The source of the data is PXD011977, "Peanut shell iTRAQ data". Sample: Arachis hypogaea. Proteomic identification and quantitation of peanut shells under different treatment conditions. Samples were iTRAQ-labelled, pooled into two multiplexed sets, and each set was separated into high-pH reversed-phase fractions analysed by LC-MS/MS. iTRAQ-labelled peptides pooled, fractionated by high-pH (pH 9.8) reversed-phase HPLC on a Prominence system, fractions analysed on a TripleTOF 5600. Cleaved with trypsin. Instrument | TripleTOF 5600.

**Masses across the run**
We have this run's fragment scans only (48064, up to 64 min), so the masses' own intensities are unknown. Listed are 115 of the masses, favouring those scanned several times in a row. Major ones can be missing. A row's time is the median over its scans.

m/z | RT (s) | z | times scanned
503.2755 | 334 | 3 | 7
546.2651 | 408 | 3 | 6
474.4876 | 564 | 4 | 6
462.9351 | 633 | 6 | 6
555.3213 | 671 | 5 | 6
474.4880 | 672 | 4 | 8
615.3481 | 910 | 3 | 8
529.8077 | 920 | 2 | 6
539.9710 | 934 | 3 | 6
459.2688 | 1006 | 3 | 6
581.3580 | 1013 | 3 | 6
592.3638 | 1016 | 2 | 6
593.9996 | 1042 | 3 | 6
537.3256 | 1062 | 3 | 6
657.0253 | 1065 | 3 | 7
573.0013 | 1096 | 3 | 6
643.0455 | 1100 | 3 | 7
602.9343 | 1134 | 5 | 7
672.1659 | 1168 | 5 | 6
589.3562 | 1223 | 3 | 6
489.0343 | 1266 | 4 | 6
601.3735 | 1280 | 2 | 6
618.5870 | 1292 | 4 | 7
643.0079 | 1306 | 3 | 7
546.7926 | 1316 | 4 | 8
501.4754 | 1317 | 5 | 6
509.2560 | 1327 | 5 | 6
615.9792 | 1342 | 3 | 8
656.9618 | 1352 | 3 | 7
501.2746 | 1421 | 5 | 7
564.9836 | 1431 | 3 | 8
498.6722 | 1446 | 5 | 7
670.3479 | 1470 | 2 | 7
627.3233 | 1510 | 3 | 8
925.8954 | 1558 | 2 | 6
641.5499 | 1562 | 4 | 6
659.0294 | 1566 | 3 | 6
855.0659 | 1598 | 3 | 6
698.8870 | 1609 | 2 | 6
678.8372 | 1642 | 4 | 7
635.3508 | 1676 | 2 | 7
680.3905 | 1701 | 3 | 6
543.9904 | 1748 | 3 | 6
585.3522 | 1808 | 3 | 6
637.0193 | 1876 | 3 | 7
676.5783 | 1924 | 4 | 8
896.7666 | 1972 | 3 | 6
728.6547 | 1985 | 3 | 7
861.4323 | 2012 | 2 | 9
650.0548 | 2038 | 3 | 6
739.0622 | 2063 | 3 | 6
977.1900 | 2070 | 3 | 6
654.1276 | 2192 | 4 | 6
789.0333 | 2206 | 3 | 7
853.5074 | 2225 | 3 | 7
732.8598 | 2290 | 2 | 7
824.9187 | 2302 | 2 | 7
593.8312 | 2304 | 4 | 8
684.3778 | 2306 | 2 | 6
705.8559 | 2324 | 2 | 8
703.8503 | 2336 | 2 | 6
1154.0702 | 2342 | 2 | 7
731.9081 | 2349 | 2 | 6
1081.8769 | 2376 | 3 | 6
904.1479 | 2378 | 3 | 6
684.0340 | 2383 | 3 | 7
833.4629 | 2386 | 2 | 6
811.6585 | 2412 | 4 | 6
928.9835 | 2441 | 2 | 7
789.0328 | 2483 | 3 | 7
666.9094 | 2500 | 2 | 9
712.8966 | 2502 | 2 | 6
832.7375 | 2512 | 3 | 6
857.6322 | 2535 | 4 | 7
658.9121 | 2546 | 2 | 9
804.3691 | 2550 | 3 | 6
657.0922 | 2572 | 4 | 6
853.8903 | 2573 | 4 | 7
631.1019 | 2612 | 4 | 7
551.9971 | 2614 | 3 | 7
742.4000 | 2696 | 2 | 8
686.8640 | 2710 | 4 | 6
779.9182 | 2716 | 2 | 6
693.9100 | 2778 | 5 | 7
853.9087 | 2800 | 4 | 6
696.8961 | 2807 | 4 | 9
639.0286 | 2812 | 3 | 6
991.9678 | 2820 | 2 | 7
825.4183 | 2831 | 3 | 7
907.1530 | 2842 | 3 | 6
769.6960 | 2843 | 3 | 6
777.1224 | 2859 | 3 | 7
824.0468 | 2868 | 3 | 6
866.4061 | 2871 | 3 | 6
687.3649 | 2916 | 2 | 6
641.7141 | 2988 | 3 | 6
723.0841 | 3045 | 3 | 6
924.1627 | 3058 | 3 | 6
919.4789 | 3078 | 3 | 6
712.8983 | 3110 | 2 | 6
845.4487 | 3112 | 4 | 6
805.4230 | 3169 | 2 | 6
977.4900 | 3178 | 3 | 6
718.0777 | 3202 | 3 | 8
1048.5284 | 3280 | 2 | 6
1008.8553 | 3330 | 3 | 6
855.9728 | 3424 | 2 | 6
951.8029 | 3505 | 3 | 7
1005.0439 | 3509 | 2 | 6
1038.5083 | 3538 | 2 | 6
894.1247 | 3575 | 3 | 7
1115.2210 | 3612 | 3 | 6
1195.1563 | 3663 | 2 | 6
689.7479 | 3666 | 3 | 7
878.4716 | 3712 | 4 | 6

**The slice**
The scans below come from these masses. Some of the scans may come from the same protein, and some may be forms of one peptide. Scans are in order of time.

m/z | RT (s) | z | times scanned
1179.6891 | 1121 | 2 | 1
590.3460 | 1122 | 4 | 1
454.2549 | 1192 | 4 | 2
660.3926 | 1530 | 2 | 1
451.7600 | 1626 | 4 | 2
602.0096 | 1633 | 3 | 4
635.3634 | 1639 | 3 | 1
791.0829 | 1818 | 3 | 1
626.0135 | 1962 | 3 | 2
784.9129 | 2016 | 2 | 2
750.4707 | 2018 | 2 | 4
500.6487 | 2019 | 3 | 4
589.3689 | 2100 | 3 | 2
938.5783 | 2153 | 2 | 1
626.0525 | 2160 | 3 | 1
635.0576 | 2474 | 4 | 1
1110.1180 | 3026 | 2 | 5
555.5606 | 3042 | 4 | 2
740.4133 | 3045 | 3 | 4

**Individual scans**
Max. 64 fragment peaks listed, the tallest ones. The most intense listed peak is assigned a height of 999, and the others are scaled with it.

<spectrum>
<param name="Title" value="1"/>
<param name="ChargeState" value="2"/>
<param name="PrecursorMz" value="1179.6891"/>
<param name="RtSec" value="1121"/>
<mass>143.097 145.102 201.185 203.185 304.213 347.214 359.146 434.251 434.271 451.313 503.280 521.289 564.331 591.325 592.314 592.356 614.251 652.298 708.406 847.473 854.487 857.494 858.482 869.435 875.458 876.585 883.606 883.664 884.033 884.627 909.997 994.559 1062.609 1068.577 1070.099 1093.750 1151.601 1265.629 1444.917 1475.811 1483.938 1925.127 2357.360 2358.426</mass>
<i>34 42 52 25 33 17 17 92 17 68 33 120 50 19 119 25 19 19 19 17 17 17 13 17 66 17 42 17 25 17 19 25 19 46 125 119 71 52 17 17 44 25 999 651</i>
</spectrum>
Rank 1: (itraq8)-ESAPSVFENPIK(itraq8)K(itraq8)
Estimated confidence: secure
Next best: none close
Protein: Protein disulfide-isomerase (Ahy_B08g094091, A0A444Y833)
Ions assigned: b2 = 521.289 | y4 = 1093.750 | b3 = 592.314 | b1 = 434.251 | b8 = 1151.601 | y1 = 451.313 | b9 = 1265.629 | a3 = 564.331 | y7 = 1483.938 | y2 = 883.606 | b2-H2O = 503.280 | y10++ = 884.033 | y12 = 1925.127

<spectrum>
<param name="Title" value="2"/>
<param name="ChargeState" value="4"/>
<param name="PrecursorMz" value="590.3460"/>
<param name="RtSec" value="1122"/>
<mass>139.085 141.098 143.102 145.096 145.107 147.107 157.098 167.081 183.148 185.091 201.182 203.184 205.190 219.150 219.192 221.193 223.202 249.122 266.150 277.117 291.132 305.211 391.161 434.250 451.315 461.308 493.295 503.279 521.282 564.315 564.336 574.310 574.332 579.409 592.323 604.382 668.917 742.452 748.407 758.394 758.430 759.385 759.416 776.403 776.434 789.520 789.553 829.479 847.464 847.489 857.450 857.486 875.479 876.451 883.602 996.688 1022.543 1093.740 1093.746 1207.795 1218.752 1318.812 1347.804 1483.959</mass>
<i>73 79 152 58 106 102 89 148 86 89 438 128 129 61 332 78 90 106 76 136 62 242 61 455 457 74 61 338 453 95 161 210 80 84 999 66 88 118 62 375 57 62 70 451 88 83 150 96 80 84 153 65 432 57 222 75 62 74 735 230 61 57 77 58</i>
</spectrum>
The same neutral mass as scan 1, at another charge and at about the same time. Recurring here: scan 1's b1, b2, b3, y1, y2 and y4.
Rank 1: (itraq8)-ESAPSVFENPIK(itraq8)K(itraq8)
Estimated confidence: secure
Next best: none close
Protein: Protein disulfide-isomerase (Ahy_B08g094091, A0A444Y833)
Ions assigned: b3 = 592.323 | y4 = 1093.746 | y1 = 451.315 | b1 = 434.250 | b2 = 521.282 | b5 = 776.403 | b6 = 875.479 | b5-H2O = 758.394 | b2-H2O = 503.279 | whole tag = 305.211 | y5 = 1207.795 | y2 = 883.602 | b3-H2O = 574.310 | a3 = 564.336 | b6-H2O = 857.450 | int. PS-H2O = 167.081 | int. FE = 277.117 | y7++ = 742.452 | int. FE-CO = 249.122 | int. PS = 185.091 | y6++ = 668.917 | y3 = 996.688 | b7 = 1022.543 | a5 = 748.407 | int. FEN = 391.161 | a2 = 493.295 | y6-H2O = 1318.812

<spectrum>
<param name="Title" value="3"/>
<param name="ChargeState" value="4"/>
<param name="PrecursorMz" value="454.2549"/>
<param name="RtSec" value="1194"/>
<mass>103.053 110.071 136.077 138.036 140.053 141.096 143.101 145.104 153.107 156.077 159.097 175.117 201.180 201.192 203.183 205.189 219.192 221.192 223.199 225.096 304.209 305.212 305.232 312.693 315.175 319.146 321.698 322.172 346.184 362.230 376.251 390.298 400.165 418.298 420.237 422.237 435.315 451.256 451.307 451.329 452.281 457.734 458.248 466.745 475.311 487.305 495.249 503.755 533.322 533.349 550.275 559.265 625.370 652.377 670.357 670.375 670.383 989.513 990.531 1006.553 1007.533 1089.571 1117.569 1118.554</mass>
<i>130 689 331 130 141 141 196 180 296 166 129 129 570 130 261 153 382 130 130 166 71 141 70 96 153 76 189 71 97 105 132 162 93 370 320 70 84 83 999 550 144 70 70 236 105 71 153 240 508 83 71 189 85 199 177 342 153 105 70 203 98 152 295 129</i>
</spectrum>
Rank 1: (itraq8)-LN(deam)HFDGQFVK(itraq8)
Estimated confidence: probable
Next best: none close
Protein: Protein disulfide-isomerase (Ahy_B08g094091, A0A444Y833)
Ions assigned: imm. H = 110.071 | b2 = 533.322 | b1 = 418.298 | b7 = 1117.569 | b5++ = 466.745 | b3-H2O = 652.377 | a1 = 390.298 | b3 = 670.383 | b6++ = 495.249 | a7 = 1089.571 | whole tag = 305.212 | b6 = 989.513 | int. N(deam)HF = 400.165 | b7-H2O++ = 550.275 | b5-H2O++ = 457.734

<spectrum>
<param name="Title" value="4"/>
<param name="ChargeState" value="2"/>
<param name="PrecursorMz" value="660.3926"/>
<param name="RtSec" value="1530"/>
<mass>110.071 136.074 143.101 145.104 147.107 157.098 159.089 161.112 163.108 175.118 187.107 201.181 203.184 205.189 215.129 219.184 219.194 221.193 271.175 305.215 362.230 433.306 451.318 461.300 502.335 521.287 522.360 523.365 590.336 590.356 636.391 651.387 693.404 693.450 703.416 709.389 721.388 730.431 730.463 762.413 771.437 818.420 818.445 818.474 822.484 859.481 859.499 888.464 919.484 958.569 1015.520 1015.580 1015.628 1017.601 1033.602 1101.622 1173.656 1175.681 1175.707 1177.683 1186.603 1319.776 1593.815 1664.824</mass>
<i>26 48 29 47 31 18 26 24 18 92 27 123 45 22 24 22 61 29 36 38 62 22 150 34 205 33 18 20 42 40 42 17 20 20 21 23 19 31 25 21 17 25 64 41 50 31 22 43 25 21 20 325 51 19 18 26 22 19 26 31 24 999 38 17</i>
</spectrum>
Rank 1: (itraq8)-GVELDTIIR
Estimated confidence: secure
Next best: none close
Protein: Starch synthase, chloroplastic/amyloplastic (DS421_19g656760, A0A6B9VB09)
Ions assigned: p = 1319.776 | y4 = 502.335 | y1 = 175.118 | b5 = 818.445 | b1 = 362.230 | b3 = 590.336 | y2-NH3 = 271.175 | b2 = 461.300 | y7 = 859.481 | y6 = 730.431 | b6 = 919.484 | a2 = 433.306 | b4 = 703.416 | y8 = 958.569 | p-H2O++ = 651.387

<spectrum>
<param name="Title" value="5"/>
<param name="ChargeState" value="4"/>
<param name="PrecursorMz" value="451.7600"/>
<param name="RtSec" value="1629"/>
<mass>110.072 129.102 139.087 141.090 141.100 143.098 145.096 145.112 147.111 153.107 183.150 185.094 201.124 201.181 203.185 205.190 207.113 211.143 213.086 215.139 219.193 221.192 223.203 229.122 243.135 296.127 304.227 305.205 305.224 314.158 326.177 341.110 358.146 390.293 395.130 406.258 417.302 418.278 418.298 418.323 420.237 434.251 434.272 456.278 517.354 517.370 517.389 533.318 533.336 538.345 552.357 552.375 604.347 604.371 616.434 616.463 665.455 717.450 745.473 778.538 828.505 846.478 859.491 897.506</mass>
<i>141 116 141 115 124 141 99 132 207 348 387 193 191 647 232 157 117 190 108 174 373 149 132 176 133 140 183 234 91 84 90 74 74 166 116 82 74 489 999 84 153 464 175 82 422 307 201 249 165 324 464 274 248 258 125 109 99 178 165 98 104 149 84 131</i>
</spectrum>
Rank 1: (itraq8)-EVALEVSSFSK(itraq8)
Estimated confidence: probable
Next best: none close
Protein: Aminotransferase class I/classII large domain-containing protein (Ahy_A02g005786, A0A445E7W0)
Ions assigned: b1 = 434.251 | y2 = 538.345 | b2 = 533.318 | b3 = 604.347 | b5 = 846.478 | a1 = 406.258

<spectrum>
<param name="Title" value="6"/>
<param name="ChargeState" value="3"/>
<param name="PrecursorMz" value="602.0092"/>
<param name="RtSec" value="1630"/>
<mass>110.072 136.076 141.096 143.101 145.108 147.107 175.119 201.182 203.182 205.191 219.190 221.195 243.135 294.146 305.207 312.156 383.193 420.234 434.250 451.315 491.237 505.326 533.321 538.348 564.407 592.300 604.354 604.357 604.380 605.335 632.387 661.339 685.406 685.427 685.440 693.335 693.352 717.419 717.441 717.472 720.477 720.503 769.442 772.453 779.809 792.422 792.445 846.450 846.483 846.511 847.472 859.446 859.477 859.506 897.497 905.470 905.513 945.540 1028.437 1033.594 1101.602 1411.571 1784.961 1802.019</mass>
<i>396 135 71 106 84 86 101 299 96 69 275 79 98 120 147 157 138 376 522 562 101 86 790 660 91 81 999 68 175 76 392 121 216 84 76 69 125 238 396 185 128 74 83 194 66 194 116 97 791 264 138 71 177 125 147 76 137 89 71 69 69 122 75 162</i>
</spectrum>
Same neutral mass as scan 5, at another charge and at about the same time. The peaks in common include that scan's b1, b2, b3, b5 and y2.
Rank 1: (itraq8)-EVALEVSSFSK(itraq8)
Estimated confidence: probable
Next best: none close
Protein: Aminotransferase class I/classII large domain-containing protein (Ahy_A02g005786, A0A445E7W0)
Ions assigned: b5 = 846.483 | b2 = 533.321 | y2 = 538.348 | y1 = 451.315 | b1 = 434.250 | b4 = 717.441 | y4 = 772.453 | y5 = 859.477 | a2 = 505.326 | b8-H2O = 1101.602 | b3 = 604.357

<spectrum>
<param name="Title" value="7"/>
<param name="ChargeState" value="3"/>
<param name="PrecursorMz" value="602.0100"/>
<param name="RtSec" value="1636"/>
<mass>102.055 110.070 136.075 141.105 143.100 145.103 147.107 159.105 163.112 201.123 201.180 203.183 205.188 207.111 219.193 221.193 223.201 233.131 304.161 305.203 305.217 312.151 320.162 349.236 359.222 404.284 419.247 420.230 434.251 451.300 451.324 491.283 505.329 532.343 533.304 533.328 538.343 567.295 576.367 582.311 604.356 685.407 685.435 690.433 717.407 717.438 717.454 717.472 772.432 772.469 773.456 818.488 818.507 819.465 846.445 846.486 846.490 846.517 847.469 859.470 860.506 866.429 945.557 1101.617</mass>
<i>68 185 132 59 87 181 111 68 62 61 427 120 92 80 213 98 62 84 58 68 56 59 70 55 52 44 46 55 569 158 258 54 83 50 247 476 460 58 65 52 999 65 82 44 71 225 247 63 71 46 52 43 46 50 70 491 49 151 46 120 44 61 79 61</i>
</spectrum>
The same precursor as scan 6 and at about the same time. Shared peaks include that scan's b1, b2, b3, b4, b5, y1, y2 and y5.
Rank 1: (itraq8)-EVALEVSSFSK(itraq8)
Estimated confidence: probable
Next best: none close
Protein: Aminotransferase class I/classII large domain-containing protein (Ahy_A02g005786, A0A445E7W0)
Ions assigned: b3 = 604.356 | b1 = 434.251 | b5 = 846.486 | b2 = 533.328 | y2 = 538.343 | y1 = 451.324 | b4 = 717.438 | y5 = 859.470 | a2 = 505.329 | b6 = 945.557 | y4 = 772.432 | imm. E = 102.055 | a3 = 576.367 | y3 = 685.407 | b8-H2O = 1101.617 | a5 = 818.488

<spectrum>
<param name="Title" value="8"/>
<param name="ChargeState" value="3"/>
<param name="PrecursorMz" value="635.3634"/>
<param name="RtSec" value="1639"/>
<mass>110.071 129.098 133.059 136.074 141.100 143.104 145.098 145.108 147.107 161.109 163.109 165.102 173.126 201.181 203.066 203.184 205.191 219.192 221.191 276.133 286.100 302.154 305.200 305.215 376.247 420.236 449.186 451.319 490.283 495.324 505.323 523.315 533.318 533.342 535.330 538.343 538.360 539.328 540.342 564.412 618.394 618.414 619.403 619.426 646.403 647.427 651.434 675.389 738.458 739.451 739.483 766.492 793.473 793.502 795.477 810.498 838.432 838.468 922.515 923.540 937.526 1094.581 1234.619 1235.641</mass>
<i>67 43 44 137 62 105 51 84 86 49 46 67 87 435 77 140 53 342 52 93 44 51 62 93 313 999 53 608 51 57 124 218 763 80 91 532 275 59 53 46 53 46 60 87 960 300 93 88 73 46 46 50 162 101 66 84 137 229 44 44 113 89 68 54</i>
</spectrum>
Rank 1: (itraq8)-ISIM(ox)SSQWLSK(itraq8)
Estimated confidence: uncertain
Next best: none close
Protein: PB1-like domain-containing protein (Ahy_A09g043750, A0A445BIZ4), if the peptide is right
Ions assigned: y1 = 451.319 | y2 = 538.343 | b2 = 505.323 | y3 = 651.434 | b8-H2O = 1235.641 | b3 = 618.414

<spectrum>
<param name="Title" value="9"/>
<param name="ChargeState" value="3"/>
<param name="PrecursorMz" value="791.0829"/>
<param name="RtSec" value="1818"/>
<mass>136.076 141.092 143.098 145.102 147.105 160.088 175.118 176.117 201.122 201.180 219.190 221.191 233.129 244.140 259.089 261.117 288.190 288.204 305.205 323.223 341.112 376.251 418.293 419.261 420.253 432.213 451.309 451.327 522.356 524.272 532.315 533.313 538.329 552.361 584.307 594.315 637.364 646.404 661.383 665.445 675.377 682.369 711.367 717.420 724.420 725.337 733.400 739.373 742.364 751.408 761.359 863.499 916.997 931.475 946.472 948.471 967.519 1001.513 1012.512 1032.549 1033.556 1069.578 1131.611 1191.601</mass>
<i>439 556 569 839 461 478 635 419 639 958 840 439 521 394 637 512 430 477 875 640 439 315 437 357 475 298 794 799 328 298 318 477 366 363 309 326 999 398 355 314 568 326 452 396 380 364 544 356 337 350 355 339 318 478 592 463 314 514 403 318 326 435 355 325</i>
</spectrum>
Rank 1: none found

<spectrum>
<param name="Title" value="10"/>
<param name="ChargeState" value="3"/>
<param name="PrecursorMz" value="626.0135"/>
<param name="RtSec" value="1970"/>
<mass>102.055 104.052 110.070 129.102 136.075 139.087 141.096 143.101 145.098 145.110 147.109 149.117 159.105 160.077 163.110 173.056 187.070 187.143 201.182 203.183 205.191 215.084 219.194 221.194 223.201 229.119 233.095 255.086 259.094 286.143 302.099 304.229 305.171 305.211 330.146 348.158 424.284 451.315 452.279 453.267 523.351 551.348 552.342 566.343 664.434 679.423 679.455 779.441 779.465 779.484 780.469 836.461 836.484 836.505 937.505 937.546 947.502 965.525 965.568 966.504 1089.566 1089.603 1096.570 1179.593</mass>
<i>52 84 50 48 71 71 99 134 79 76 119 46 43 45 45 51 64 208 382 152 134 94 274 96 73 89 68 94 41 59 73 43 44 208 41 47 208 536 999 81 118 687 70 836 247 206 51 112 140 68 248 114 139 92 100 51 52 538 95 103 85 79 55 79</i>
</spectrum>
Rank 1: (itraq8)-FVLDGEMTIDK(itraq8)
Estimated confidence: secure
Next best: none close
Protein: Protein disulfide-isomerase (Ahy_B08g094091, A0A444Y833)
Ions assigned: b1 = 452.279 | y2 = 566.343 | b2 = 551.348 | b6 = 965.525 | y1 = 451.315 | y4 = 780.469 | b3 = 664.434 | a1 = 424.284 | whole tag = 305.211 | y3 = 679.423 | b4 = 779.465 | b5 = 836.484 | a2 = 523.351 | int. MT-H2O = 215.084 | int. LD = 229.119 | imm. M = 104.052 | b8-H2O = 1179.593 | int. DGE = 302.099 | int. MT = 233.095 | int. GE = 187.070 | b7 = 1096.570 | imm. E = 102.055 | b6-H2O = 947.502 | int. DG = 173.056

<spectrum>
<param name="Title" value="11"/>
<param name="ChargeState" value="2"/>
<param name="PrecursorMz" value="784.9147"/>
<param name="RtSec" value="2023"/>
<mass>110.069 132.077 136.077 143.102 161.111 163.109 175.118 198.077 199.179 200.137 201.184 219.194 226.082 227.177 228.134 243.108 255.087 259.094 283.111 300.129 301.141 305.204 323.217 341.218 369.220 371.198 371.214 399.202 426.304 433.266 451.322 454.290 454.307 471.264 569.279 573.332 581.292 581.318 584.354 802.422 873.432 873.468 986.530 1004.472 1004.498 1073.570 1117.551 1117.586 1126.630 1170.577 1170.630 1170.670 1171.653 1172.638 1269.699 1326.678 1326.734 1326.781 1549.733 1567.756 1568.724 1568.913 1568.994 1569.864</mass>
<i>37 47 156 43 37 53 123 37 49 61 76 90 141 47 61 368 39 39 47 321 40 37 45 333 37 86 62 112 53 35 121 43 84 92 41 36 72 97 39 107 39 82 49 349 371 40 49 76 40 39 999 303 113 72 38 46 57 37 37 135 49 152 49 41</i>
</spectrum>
Rank 1: NQGVPSLASMLPGAAR
Estimated confidence: secure
Next best: none close
Protein: ER membrane protein complex subunit 7 beta-sandwich domain-containing protein (Ahy_A08g040930, A0A445C138)
Ions assigned: y12 = 1170.630 | b2 = 243.108 | b3 = 300.129 | b2-NH3 = 226.082 | y1 = 175.118 | b4 = 399.202 | y8 = 802.422 | y5 = 471.264 | y9 = 873.468 | y14 = 1326.734 | y10 = 986.530 | y11 = 1073.570 | y6 = 584.354 | y13 = 1269.699

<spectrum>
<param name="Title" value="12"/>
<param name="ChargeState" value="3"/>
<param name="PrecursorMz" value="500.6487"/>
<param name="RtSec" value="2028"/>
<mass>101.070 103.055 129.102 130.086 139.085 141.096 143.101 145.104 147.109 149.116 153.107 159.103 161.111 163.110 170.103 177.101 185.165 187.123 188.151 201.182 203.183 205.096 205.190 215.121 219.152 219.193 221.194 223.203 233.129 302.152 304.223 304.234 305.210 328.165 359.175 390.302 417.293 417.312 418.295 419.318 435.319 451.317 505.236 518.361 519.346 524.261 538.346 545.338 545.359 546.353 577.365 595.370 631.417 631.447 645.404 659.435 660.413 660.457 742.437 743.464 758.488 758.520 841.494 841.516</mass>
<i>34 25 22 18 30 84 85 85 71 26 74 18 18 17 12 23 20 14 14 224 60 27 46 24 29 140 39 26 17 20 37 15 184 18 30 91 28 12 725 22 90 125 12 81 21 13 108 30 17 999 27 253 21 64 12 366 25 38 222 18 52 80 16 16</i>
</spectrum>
Rank 1: (itraq8)-LQIVFGSK(itraq8)
Estimated confidence: secure
Next best: none close
Protein: Aminotransferase class I/classII large domain-containing protein (Ahy_A02g005786, A0A445E7W0)
Ions assigned: b2 = 546.353 | b1 = 418.295 | b3 = 659.435 | y3 = 595.370 | y4 = 742.437 | whole tag = 305.210 | y1 = 451.317 | y2 = 538.346 | a1 = 390.302 | a2 = 518.361 | a3 = 631.447 | imm. Q = 101.070 | int. FG = 205.096 | y3-H2O = 577.365 | int. FG-CO = 177.101 | y5 = 841.516

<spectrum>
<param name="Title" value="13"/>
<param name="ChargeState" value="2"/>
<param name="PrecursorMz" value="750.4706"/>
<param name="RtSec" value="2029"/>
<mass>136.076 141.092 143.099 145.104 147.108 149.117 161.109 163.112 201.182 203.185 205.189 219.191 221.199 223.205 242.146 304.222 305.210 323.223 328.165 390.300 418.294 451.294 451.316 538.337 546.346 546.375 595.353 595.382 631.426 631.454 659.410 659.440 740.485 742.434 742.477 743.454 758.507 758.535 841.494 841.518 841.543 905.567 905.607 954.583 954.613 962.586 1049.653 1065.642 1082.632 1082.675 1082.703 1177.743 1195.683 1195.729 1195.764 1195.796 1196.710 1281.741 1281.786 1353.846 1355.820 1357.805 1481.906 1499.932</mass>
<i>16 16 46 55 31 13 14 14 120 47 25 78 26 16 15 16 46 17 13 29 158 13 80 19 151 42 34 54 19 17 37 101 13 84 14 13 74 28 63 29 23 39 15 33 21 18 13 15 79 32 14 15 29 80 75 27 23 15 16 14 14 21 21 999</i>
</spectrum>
The same neutral mass as scan 12, in a different charge state and at about the same time. Recurring here: that scan's b1, b2, b3, y1, y2, y3, y4 and y5.
Rank 1: (itraq8)-LQIVFGSK(itraq8)
Estimated confidence: secure
Next best: none close
Protein: Aminotransferase class I/classII large domain-containing protein (Ahy_A02g005786, A0A445E7W0)
Ions assigned: p = 1499.932 | b1 = 418.294 | b2 = 546.346 | b3 = 659.440 | y4 = 742.434 | y1 = 451.316 | y7 = 1082.632 | b4 = 758.507 | y3 = 595.382 | whole tag = 305.210 | b5 = 905.567 | y6 = 954.583 | a1 = 390.300 | y5 = 841.518 | y2 = 538.337 | b6 = 962.586 | a3 = 631.454 | y7-NH3 = 1065.642 | b4-H2O = 740.485

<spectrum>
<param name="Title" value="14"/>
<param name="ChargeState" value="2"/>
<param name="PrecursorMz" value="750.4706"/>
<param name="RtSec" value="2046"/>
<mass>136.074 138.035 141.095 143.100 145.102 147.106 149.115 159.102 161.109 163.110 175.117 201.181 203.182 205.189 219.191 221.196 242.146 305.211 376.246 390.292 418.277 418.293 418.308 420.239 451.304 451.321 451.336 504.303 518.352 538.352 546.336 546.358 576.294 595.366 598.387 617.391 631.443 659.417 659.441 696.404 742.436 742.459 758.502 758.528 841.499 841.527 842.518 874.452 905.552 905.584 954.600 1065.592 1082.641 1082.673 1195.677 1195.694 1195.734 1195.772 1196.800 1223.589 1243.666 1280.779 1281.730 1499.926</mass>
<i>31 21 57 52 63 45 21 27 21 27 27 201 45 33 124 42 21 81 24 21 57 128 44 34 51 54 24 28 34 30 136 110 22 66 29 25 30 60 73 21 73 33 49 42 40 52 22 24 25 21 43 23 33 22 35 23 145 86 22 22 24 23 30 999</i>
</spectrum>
The same precursor as scan 13 and at about the same time. The peaks in common include that scan's b3, b4, b5, y1, y4, y5, y6 and y7.
Rank 1: (itraq8)-LQIVFGSK(itraq8)
Estimated confidence: secure
Next best: none close
Protein: Aminotransferase class I/classII large domain-containing protein (Ahy_A02g005786, A0A445E7W0)
Ions assigned: b1 = 418.293 | b2 = 546.358 | whole tag = 305.211 | b3 = 659.441 | y4 = 742.436 | y3 = 595.366 | y1 = 451.321 | b4 = 758.502 | y6 = 954.600 | y5 = 841.499 | a2 = 518.352 | y7 = 1082.641 | y2 = 538.352 | a3 = 631.443 | b5 = 905.584

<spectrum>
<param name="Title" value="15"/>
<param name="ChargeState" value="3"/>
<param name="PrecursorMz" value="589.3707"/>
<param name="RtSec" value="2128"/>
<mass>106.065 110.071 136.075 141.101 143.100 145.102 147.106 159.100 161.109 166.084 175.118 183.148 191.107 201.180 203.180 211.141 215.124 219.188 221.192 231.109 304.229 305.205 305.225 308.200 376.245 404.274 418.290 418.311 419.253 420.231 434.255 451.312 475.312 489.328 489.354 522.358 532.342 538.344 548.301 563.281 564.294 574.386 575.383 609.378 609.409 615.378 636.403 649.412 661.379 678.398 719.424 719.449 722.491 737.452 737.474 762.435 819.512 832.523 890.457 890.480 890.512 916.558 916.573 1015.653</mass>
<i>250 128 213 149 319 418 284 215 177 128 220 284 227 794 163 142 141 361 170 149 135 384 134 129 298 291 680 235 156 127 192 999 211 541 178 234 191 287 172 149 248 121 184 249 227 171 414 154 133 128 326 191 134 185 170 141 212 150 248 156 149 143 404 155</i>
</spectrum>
Rank 1: (itraq8)-IAFTIPPLASK(itraq8)
Estimated confidence: secure
Next best: none close
Protein: 4-coumarate--CoA ligase-like (Ahy_A02g010053, A0A445EJ09)
Ions assigned: y1 = 451.312 | b1 = 418.290 | b2 = 489.328 | b3 = 636.403 | y6 = 916.573 | b4-H2O = 719.424 | y2 = 538.344 | y3 = 609.378 | y5 = 819.512 | b4 = 737.452 | b5-H2O = 832.523

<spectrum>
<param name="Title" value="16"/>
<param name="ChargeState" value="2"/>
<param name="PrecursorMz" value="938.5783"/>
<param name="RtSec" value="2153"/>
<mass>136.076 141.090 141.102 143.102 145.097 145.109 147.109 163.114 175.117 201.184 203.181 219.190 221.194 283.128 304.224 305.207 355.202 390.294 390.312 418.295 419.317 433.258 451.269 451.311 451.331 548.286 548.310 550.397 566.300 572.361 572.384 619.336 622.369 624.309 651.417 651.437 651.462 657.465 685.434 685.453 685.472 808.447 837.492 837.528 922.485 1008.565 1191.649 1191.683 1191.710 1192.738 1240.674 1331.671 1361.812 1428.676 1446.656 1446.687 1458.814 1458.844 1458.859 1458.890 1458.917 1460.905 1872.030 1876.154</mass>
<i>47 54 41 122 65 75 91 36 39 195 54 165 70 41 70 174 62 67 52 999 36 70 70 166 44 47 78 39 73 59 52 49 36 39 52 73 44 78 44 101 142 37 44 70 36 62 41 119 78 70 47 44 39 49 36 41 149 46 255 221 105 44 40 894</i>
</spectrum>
Rank 1: (itraq8)-LPGIPSAVWTVK(itraq8)
Estimated confidence: secure
Next best: none close
Protein: Splicing factor 3B subunit (Ahy_A09g041801, A0A445BDU9)
Ions assigned: b1 = 418.295 | p = 1876.154 | y11 = 1458.859 | y1 = 451.311 | b4 = 685.453 | y8 = 1191.710 | y3 = 651.437 | y4 = 837.528 | a1 = 390.294 | b3 = 572.361 | y2 = 550.397 | y10 = 1361.812

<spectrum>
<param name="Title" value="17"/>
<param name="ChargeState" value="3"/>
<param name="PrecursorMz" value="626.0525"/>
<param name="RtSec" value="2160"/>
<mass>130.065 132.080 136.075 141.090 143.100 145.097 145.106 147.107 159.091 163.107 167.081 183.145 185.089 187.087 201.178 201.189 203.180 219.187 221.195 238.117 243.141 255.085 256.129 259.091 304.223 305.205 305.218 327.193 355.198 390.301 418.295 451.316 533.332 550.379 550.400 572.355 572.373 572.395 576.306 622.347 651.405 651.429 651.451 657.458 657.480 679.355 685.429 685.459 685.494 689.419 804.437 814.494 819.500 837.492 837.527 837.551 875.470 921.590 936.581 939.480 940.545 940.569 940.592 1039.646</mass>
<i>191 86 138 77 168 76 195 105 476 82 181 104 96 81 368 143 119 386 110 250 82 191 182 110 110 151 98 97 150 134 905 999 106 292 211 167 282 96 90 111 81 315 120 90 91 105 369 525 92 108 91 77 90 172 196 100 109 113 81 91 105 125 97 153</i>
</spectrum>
The same neutral mass as scan 16, at another charge and at about the same time. The peaks in common include scan 16's b1, b3, b4, y1, y3 and y4.
Rank 1: (itraq8)-LPGIPSAVWTVK(itraq8)
Estimated confidence: secure
Next best: none close
Protein: Splicing factor 3B subunit (Ahy_A09g041801, A0A445BDU9)
Ions assigned: y1 = 451.316 | b1 = 418.295 | b4 = 685.459 | imm. W = 159.091 | y3 = 651.429 | y2 = 550.379 | b3 = 572.373 | int. PSA-H2O = 238.117 | y4 = 837.527 | int. PSA = 256.129 | b8 = 1039.646 | int. GIPS = 355.198 | a1 = 390.301 | b7 = 940.569 | a4 = 657.458 | y4-H2O = 819.500 | y5 = 936.581

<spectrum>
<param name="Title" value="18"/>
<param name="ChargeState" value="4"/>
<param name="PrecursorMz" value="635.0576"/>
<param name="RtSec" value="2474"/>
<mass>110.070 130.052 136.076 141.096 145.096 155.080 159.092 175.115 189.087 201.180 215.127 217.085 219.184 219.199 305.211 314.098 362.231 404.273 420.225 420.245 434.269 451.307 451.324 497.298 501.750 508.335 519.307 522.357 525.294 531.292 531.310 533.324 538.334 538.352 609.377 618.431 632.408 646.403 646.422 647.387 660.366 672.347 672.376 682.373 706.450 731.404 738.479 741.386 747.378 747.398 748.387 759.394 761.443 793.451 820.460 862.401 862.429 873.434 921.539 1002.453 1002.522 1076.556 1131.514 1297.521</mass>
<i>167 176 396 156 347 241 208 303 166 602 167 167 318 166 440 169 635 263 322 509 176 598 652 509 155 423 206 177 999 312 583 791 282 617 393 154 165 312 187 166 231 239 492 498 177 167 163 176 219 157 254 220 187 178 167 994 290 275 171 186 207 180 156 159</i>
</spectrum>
Rank 1: (itraq8)-GYFSNEEATASTLDSEGWLR
Estimated confidence: secure
Next best: none close
Protein: 4-coumarate--CoA ligase-like (Ahy_A02g010053, A0A445EJ09)
Ions assigned: b2 = 525.294 | y7 = 862.401 | b1 = 362.231 | y4 = 531.310 | a2 = 497.298 | b3 = 672.376 | whole tag = 305.211 | imm. Y = 136.076 | y1 = 175.115 | b5 = 873.434 | b4 = 759.394 | y6 = 747.378 | imm. W = 159.092 | b4-H2O = 741.386 | a4 = 731.404 | b7 = 1131.514

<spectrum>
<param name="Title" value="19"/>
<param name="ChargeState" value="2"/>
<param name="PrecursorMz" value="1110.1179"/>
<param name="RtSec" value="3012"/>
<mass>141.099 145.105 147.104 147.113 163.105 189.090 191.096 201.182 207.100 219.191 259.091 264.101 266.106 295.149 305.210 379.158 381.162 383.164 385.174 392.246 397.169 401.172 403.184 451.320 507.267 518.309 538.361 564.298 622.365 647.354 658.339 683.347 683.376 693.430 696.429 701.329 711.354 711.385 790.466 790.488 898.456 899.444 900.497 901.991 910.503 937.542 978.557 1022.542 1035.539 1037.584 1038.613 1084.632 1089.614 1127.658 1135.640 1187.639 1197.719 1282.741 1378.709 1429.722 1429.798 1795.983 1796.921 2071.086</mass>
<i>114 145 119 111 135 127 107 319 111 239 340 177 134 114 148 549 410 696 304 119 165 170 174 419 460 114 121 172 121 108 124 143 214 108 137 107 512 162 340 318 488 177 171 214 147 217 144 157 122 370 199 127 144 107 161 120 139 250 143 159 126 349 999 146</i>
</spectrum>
Rank 1: (itraq8)-SDGFPTLLFFPAGNK(itraq8)
Estimated confidence: secure
Next best: none close
Protein: Protein disulfide-isomerase (Ahy_B08g094091, A0A444Y833)
Ions assigned: b4 = 711.354 | b2 = 507.267 | y1 = 451.320 | y5 = 790.466 | y6 = 937.542 | b3 = 564.298 | b8 = 1135.640 | b7 = 1022.542 | b1 = 392.246 | y4 = 693.430

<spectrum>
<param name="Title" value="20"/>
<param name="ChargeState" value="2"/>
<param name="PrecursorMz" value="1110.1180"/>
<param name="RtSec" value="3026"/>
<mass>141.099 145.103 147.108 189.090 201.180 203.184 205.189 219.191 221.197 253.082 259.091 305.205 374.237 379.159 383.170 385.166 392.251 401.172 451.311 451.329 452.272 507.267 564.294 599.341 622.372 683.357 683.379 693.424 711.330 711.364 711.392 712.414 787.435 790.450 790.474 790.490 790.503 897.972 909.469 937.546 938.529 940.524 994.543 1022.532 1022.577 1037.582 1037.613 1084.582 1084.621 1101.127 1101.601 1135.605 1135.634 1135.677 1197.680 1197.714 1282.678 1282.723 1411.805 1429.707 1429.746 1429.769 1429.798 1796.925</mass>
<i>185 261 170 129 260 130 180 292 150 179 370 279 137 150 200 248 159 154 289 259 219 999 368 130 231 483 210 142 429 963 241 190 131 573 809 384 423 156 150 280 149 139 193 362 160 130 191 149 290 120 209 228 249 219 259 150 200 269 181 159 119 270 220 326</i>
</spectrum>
The same precursor as scan 19 and at about the same time. Shared peaks include that scan's b3, b4, b7, b8, y1, y4, y5 and y6.
Rank 1: (itraq8)-SDGFPTLLFFPAGNK(itraq8)
Estimated confidence: secure
Next best: none close
Protein: Protein disulfide-isomerase (Ahy_B08g094091, A0A444Y833)
Ions assigned: b2 = 507.267 | b4 = 711.364 | y5 = 790.474 | b3 = 564.294 | b7 = 1022.532 | y7 = 1084.621 | y1 = 451.311 | y6 = 937.546 | b10 = 1429.769 | y8 = 1197.680 | b8 = 1135.634 | y3 = 622.372 | p-NH3++ = 1101.601 | b9 = 1282.678 | y10 = 1411.805 | b1 = 392.251 | b6 = 909.469 | y4 = 693.424 | y8++ = 599.341 | p-H2O++ = 1101.127

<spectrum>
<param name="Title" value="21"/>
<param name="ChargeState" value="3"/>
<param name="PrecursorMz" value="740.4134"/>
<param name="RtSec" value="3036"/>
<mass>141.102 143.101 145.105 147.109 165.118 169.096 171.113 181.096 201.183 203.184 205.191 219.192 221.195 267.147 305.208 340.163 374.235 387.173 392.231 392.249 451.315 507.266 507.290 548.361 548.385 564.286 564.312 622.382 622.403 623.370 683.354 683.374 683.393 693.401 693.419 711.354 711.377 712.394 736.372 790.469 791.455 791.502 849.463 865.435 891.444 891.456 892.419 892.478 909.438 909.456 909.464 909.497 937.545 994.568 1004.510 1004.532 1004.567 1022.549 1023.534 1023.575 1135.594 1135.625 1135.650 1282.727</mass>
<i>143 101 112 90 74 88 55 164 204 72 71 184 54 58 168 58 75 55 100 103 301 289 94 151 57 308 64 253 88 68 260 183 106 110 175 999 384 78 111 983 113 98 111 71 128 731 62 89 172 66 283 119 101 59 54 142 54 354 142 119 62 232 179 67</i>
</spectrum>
The same neutral mass as scan 19, in a different charge state and at about the same time. The peaks in common include that scan's b3, b4, b7, b8, y1, y4, y5 and y6.
Rank 1: (itraq8)-SDGFPTLLFFPAGNK(itraq8)
Estimated confidence: secure
Next best: none close
Protein: Protein disulfide-isomerase (Ahy_B08g094091, A0A444Y833)
Ions assigned: b4 = 711.354 | y5 = 790.469 | b6-H2O = 891.456 | b7 = 1022.549 | b3 = 564.286 | y1 = 451.315 | b2 = 507.266 | b6 = 909.464 | y3 = 622.382 | b8 = 1135.625 | y4 = 693.419 | int. PA-CO = 141.102 | b7-H2O = 1004.532 | b1 = 392.249 | y6 = 937.545 | int. PA = 169.096 | int. PAGN = 340.163

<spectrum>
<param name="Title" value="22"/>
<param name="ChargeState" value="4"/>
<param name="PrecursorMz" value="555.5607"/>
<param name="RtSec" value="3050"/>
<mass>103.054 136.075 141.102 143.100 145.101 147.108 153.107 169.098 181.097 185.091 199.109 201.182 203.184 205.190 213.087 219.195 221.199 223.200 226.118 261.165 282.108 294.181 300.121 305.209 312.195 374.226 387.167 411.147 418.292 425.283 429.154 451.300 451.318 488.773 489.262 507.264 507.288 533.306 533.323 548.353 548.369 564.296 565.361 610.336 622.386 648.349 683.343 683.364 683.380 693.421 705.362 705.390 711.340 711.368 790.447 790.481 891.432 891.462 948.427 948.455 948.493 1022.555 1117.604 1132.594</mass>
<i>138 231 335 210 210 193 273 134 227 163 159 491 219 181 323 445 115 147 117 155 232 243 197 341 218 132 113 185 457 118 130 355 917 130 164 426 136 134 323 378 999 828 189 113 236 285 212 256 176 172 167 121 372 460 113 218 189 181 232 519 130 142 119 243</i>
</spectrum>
The same neutral mass as scan 21, in a different charge state and at about the same time. Shared peaks include that scan's b2, b3, b4, b7, y1, y3, y4 and y5.
Rank 1: (itraq8)-SDGFPTLLFFPAGNK(itraq8)
Estimated confidence: secure
Next best: none close
Protein: Protein disulfide-isomerase (Ahy_B08g094091, A0A444Y833)
Ions assigned: y1 = 451.318 | b3 = 564.296 | b4 = 711.368 | b2 = 507.264 | int. PTL-H2O = 294.181 | y3 = 622.386 | int. PTL = 312.195 | y5 = 790.481 | y2 = 565.361 | b6-H2O = 891.462 | y4 = 693.421 | b2-H2O = 489.262 | b7 = 1022.555 | b8-H2O = 1117.604 | int. PAG = 226.118

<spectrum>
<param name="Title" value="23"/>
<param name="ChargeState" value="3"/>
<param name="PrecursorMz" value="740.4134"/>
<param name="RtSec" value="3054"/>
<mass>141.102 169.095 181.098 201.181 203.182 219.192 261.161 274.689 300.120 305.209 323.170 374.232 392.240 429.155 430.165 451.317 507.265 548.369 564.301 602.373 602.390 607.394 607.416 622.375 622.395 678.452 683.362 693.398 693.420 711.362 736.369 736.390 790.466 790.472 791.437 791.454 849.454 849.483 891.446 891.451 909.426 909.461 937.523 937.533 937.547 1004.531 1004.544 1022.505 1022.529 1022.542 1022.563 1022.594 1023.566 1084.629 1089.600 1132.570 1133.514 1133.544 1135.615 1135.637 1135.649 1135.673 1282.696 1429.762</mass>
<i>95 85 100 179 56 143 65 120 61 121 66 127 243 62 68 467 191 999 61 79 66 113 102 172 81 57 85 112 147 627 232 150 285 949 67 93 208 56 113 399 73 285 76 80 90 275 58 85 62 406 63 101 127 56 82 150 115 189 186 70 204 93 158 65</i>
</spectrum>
The same precursor as scan 21 and at about the same time. Recurring here: that scan's b6, b7, b8, y1, y3, y4, y5 and y6.
Rank 1: (itraq8)-SDGFPTLLFFPAGNK(itraq8)
Estimated confidence: secure
Next best: none close
Protein: Protein disulfide-isomerase (Ahy_B08g094091, A0A444Y833)
Ions assigned: y5 = 790.472 | b4 = 711.362 | y1 = 451.317 | b7 = 1022.542 | b6-H2O = 891.451 | b6 = 909.461 | b7-H2O = 1004.531 | b1 = 392.240 | b2 = 507.265 | y3 = 622.375 | b9 = 1282.696 | y4 = 693.420 | int. PA-CO = 141.102 | y6 = 937.547 | a4 = 683.362 | int. PA = 169.095 | b8 = 1135.637 | int. LF = 261.161 | b10 = 1429.762 | b3 = 564.301

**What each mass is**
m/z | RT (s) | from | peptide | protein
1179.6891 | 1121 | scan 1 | (itraq8)-ESAPSVFENPIK(itraq8)K(itraq8) | Protein disulfide-isomerase (A0A444Y833)
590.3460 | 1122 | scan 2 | (itraq8)-ESAPSVFENPIK(itraq8)K(itraq8) | Protein disulfide-isomerase (A0A444Y833)
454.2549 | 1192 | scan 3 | (itraq8)-LN(deam)HFDGQFVK(itraq8) | Protein disulfide-isomerase (A0A444Y833)
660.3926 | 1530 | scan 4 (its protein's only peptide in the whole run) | (itraq8)-GVELDTIIR | Starch synthase, chloroplastic/amyloplastic (A0A6B9VB09) (rests on one peptide)
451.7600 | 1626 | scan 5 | (itraq8)-EVALEVSSFSK(itraq8) | Aminotransferase class I/classII large domain-containing protein (A0A445E7W0)
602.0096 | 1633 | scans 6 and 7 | (itraq8)-EVALEVSSFSK(itraq8) | Aminotransferase class I/classII large domain-containing protein (A0A445E7W0)
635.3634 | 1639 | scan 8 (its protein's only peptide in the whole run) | (itraq8)-ISIM(ox)SSQWLSK(itraq8) (only a guess) | PB1-like domain-containing protein (A0A445BIZ4), if the peptide is right (rests on one peptide)
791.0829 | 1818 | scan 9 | unassigned | -
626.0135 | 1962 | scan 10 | (itraq8)-FVLDGEMTIDK(itraq8) | Protein disulfide-isomerase (A0A444Y833)
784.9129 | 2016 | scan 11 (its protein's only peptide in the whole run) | NQGVPSLASMLPGAAR | ER membrane protein complex subunit 7 beta-sandwich domain-containing protein (A0A445C138) (rests on one peptide)
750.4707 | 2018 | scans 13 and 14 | (itraq8)-LQIVFGSK(itraq8) | Aminotransferase class I/classII large domain-containing protein (A0A445E7W0)
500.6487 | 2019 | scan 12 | (itraq8)-LQIVFGSK(itraq8) | Aminotransferase class I/classII large domain-containing protein (A0A445E7W0)
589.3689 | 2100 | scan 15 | (itraq8)-IAFTIPPLASK(itraq8) | 4-coumarate--CoA ligase-like (A0A445EJ09)
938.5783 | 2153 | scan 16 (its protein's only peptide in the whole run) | (itraq8)-LPGIPSAVWTVK(itraq8) | Splicing factor 3B subunit (A0A445BDU9) (rests on one peptide)
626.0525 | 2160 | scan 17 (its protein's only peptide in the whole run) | (itraq8)-LPGIPSAVWTVK(itraq8) | Splicing factor 3B subunit (A0A445BDU9) (rests on one peptide)
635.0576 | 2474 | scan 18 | (itraq8)-GYFSNEEATASTLDSEGWLR | 4-coumarate--CoA ligase-like (A0A445EJ09)
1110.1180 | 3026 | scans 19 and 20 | (itraq8)-SDGFPTLLFFPAGNK(itraq8) | Protein disulfide-isomerase (A0A444Y833)
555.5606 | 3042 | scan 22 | (itraq8)-SDGFPTLLFFPAGNK(itraq8) | Protein disulfide-isomerase (A0A444Y833)
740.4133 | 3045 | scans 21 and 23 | (itraq8)-SDGFPTLLFFPAGNK(itraq8) | Protein disulfide-isomerase (A0A444Y833)

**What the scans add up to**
- Scans 1, 2, 3, 10, 19, 20, 21, 22 and 23: 4 peptides of Protein disulfide-isomerase (Ahy_B08g094091, A0A444Y833). These scans cover residues 285-294, 315-327, 397-407 and 505-519 of its 586 residues.
- Scans 5, 6, 7, 12, 13 and 14: 2 peptides of Aminotransferase class I/classII large domain-containing protein (Ahy_A02g005786, A0A445E7W0). These scans cover residues 359-366 and 484-494 of its 656 residues.
- Scans 15 and 18: 2 peptides of 4-coumarate--CoA ligase-like (Ahy_A02g010053, A0A445EJ09). These scans cover residues 135-145 and 405-424 of its 547 residues.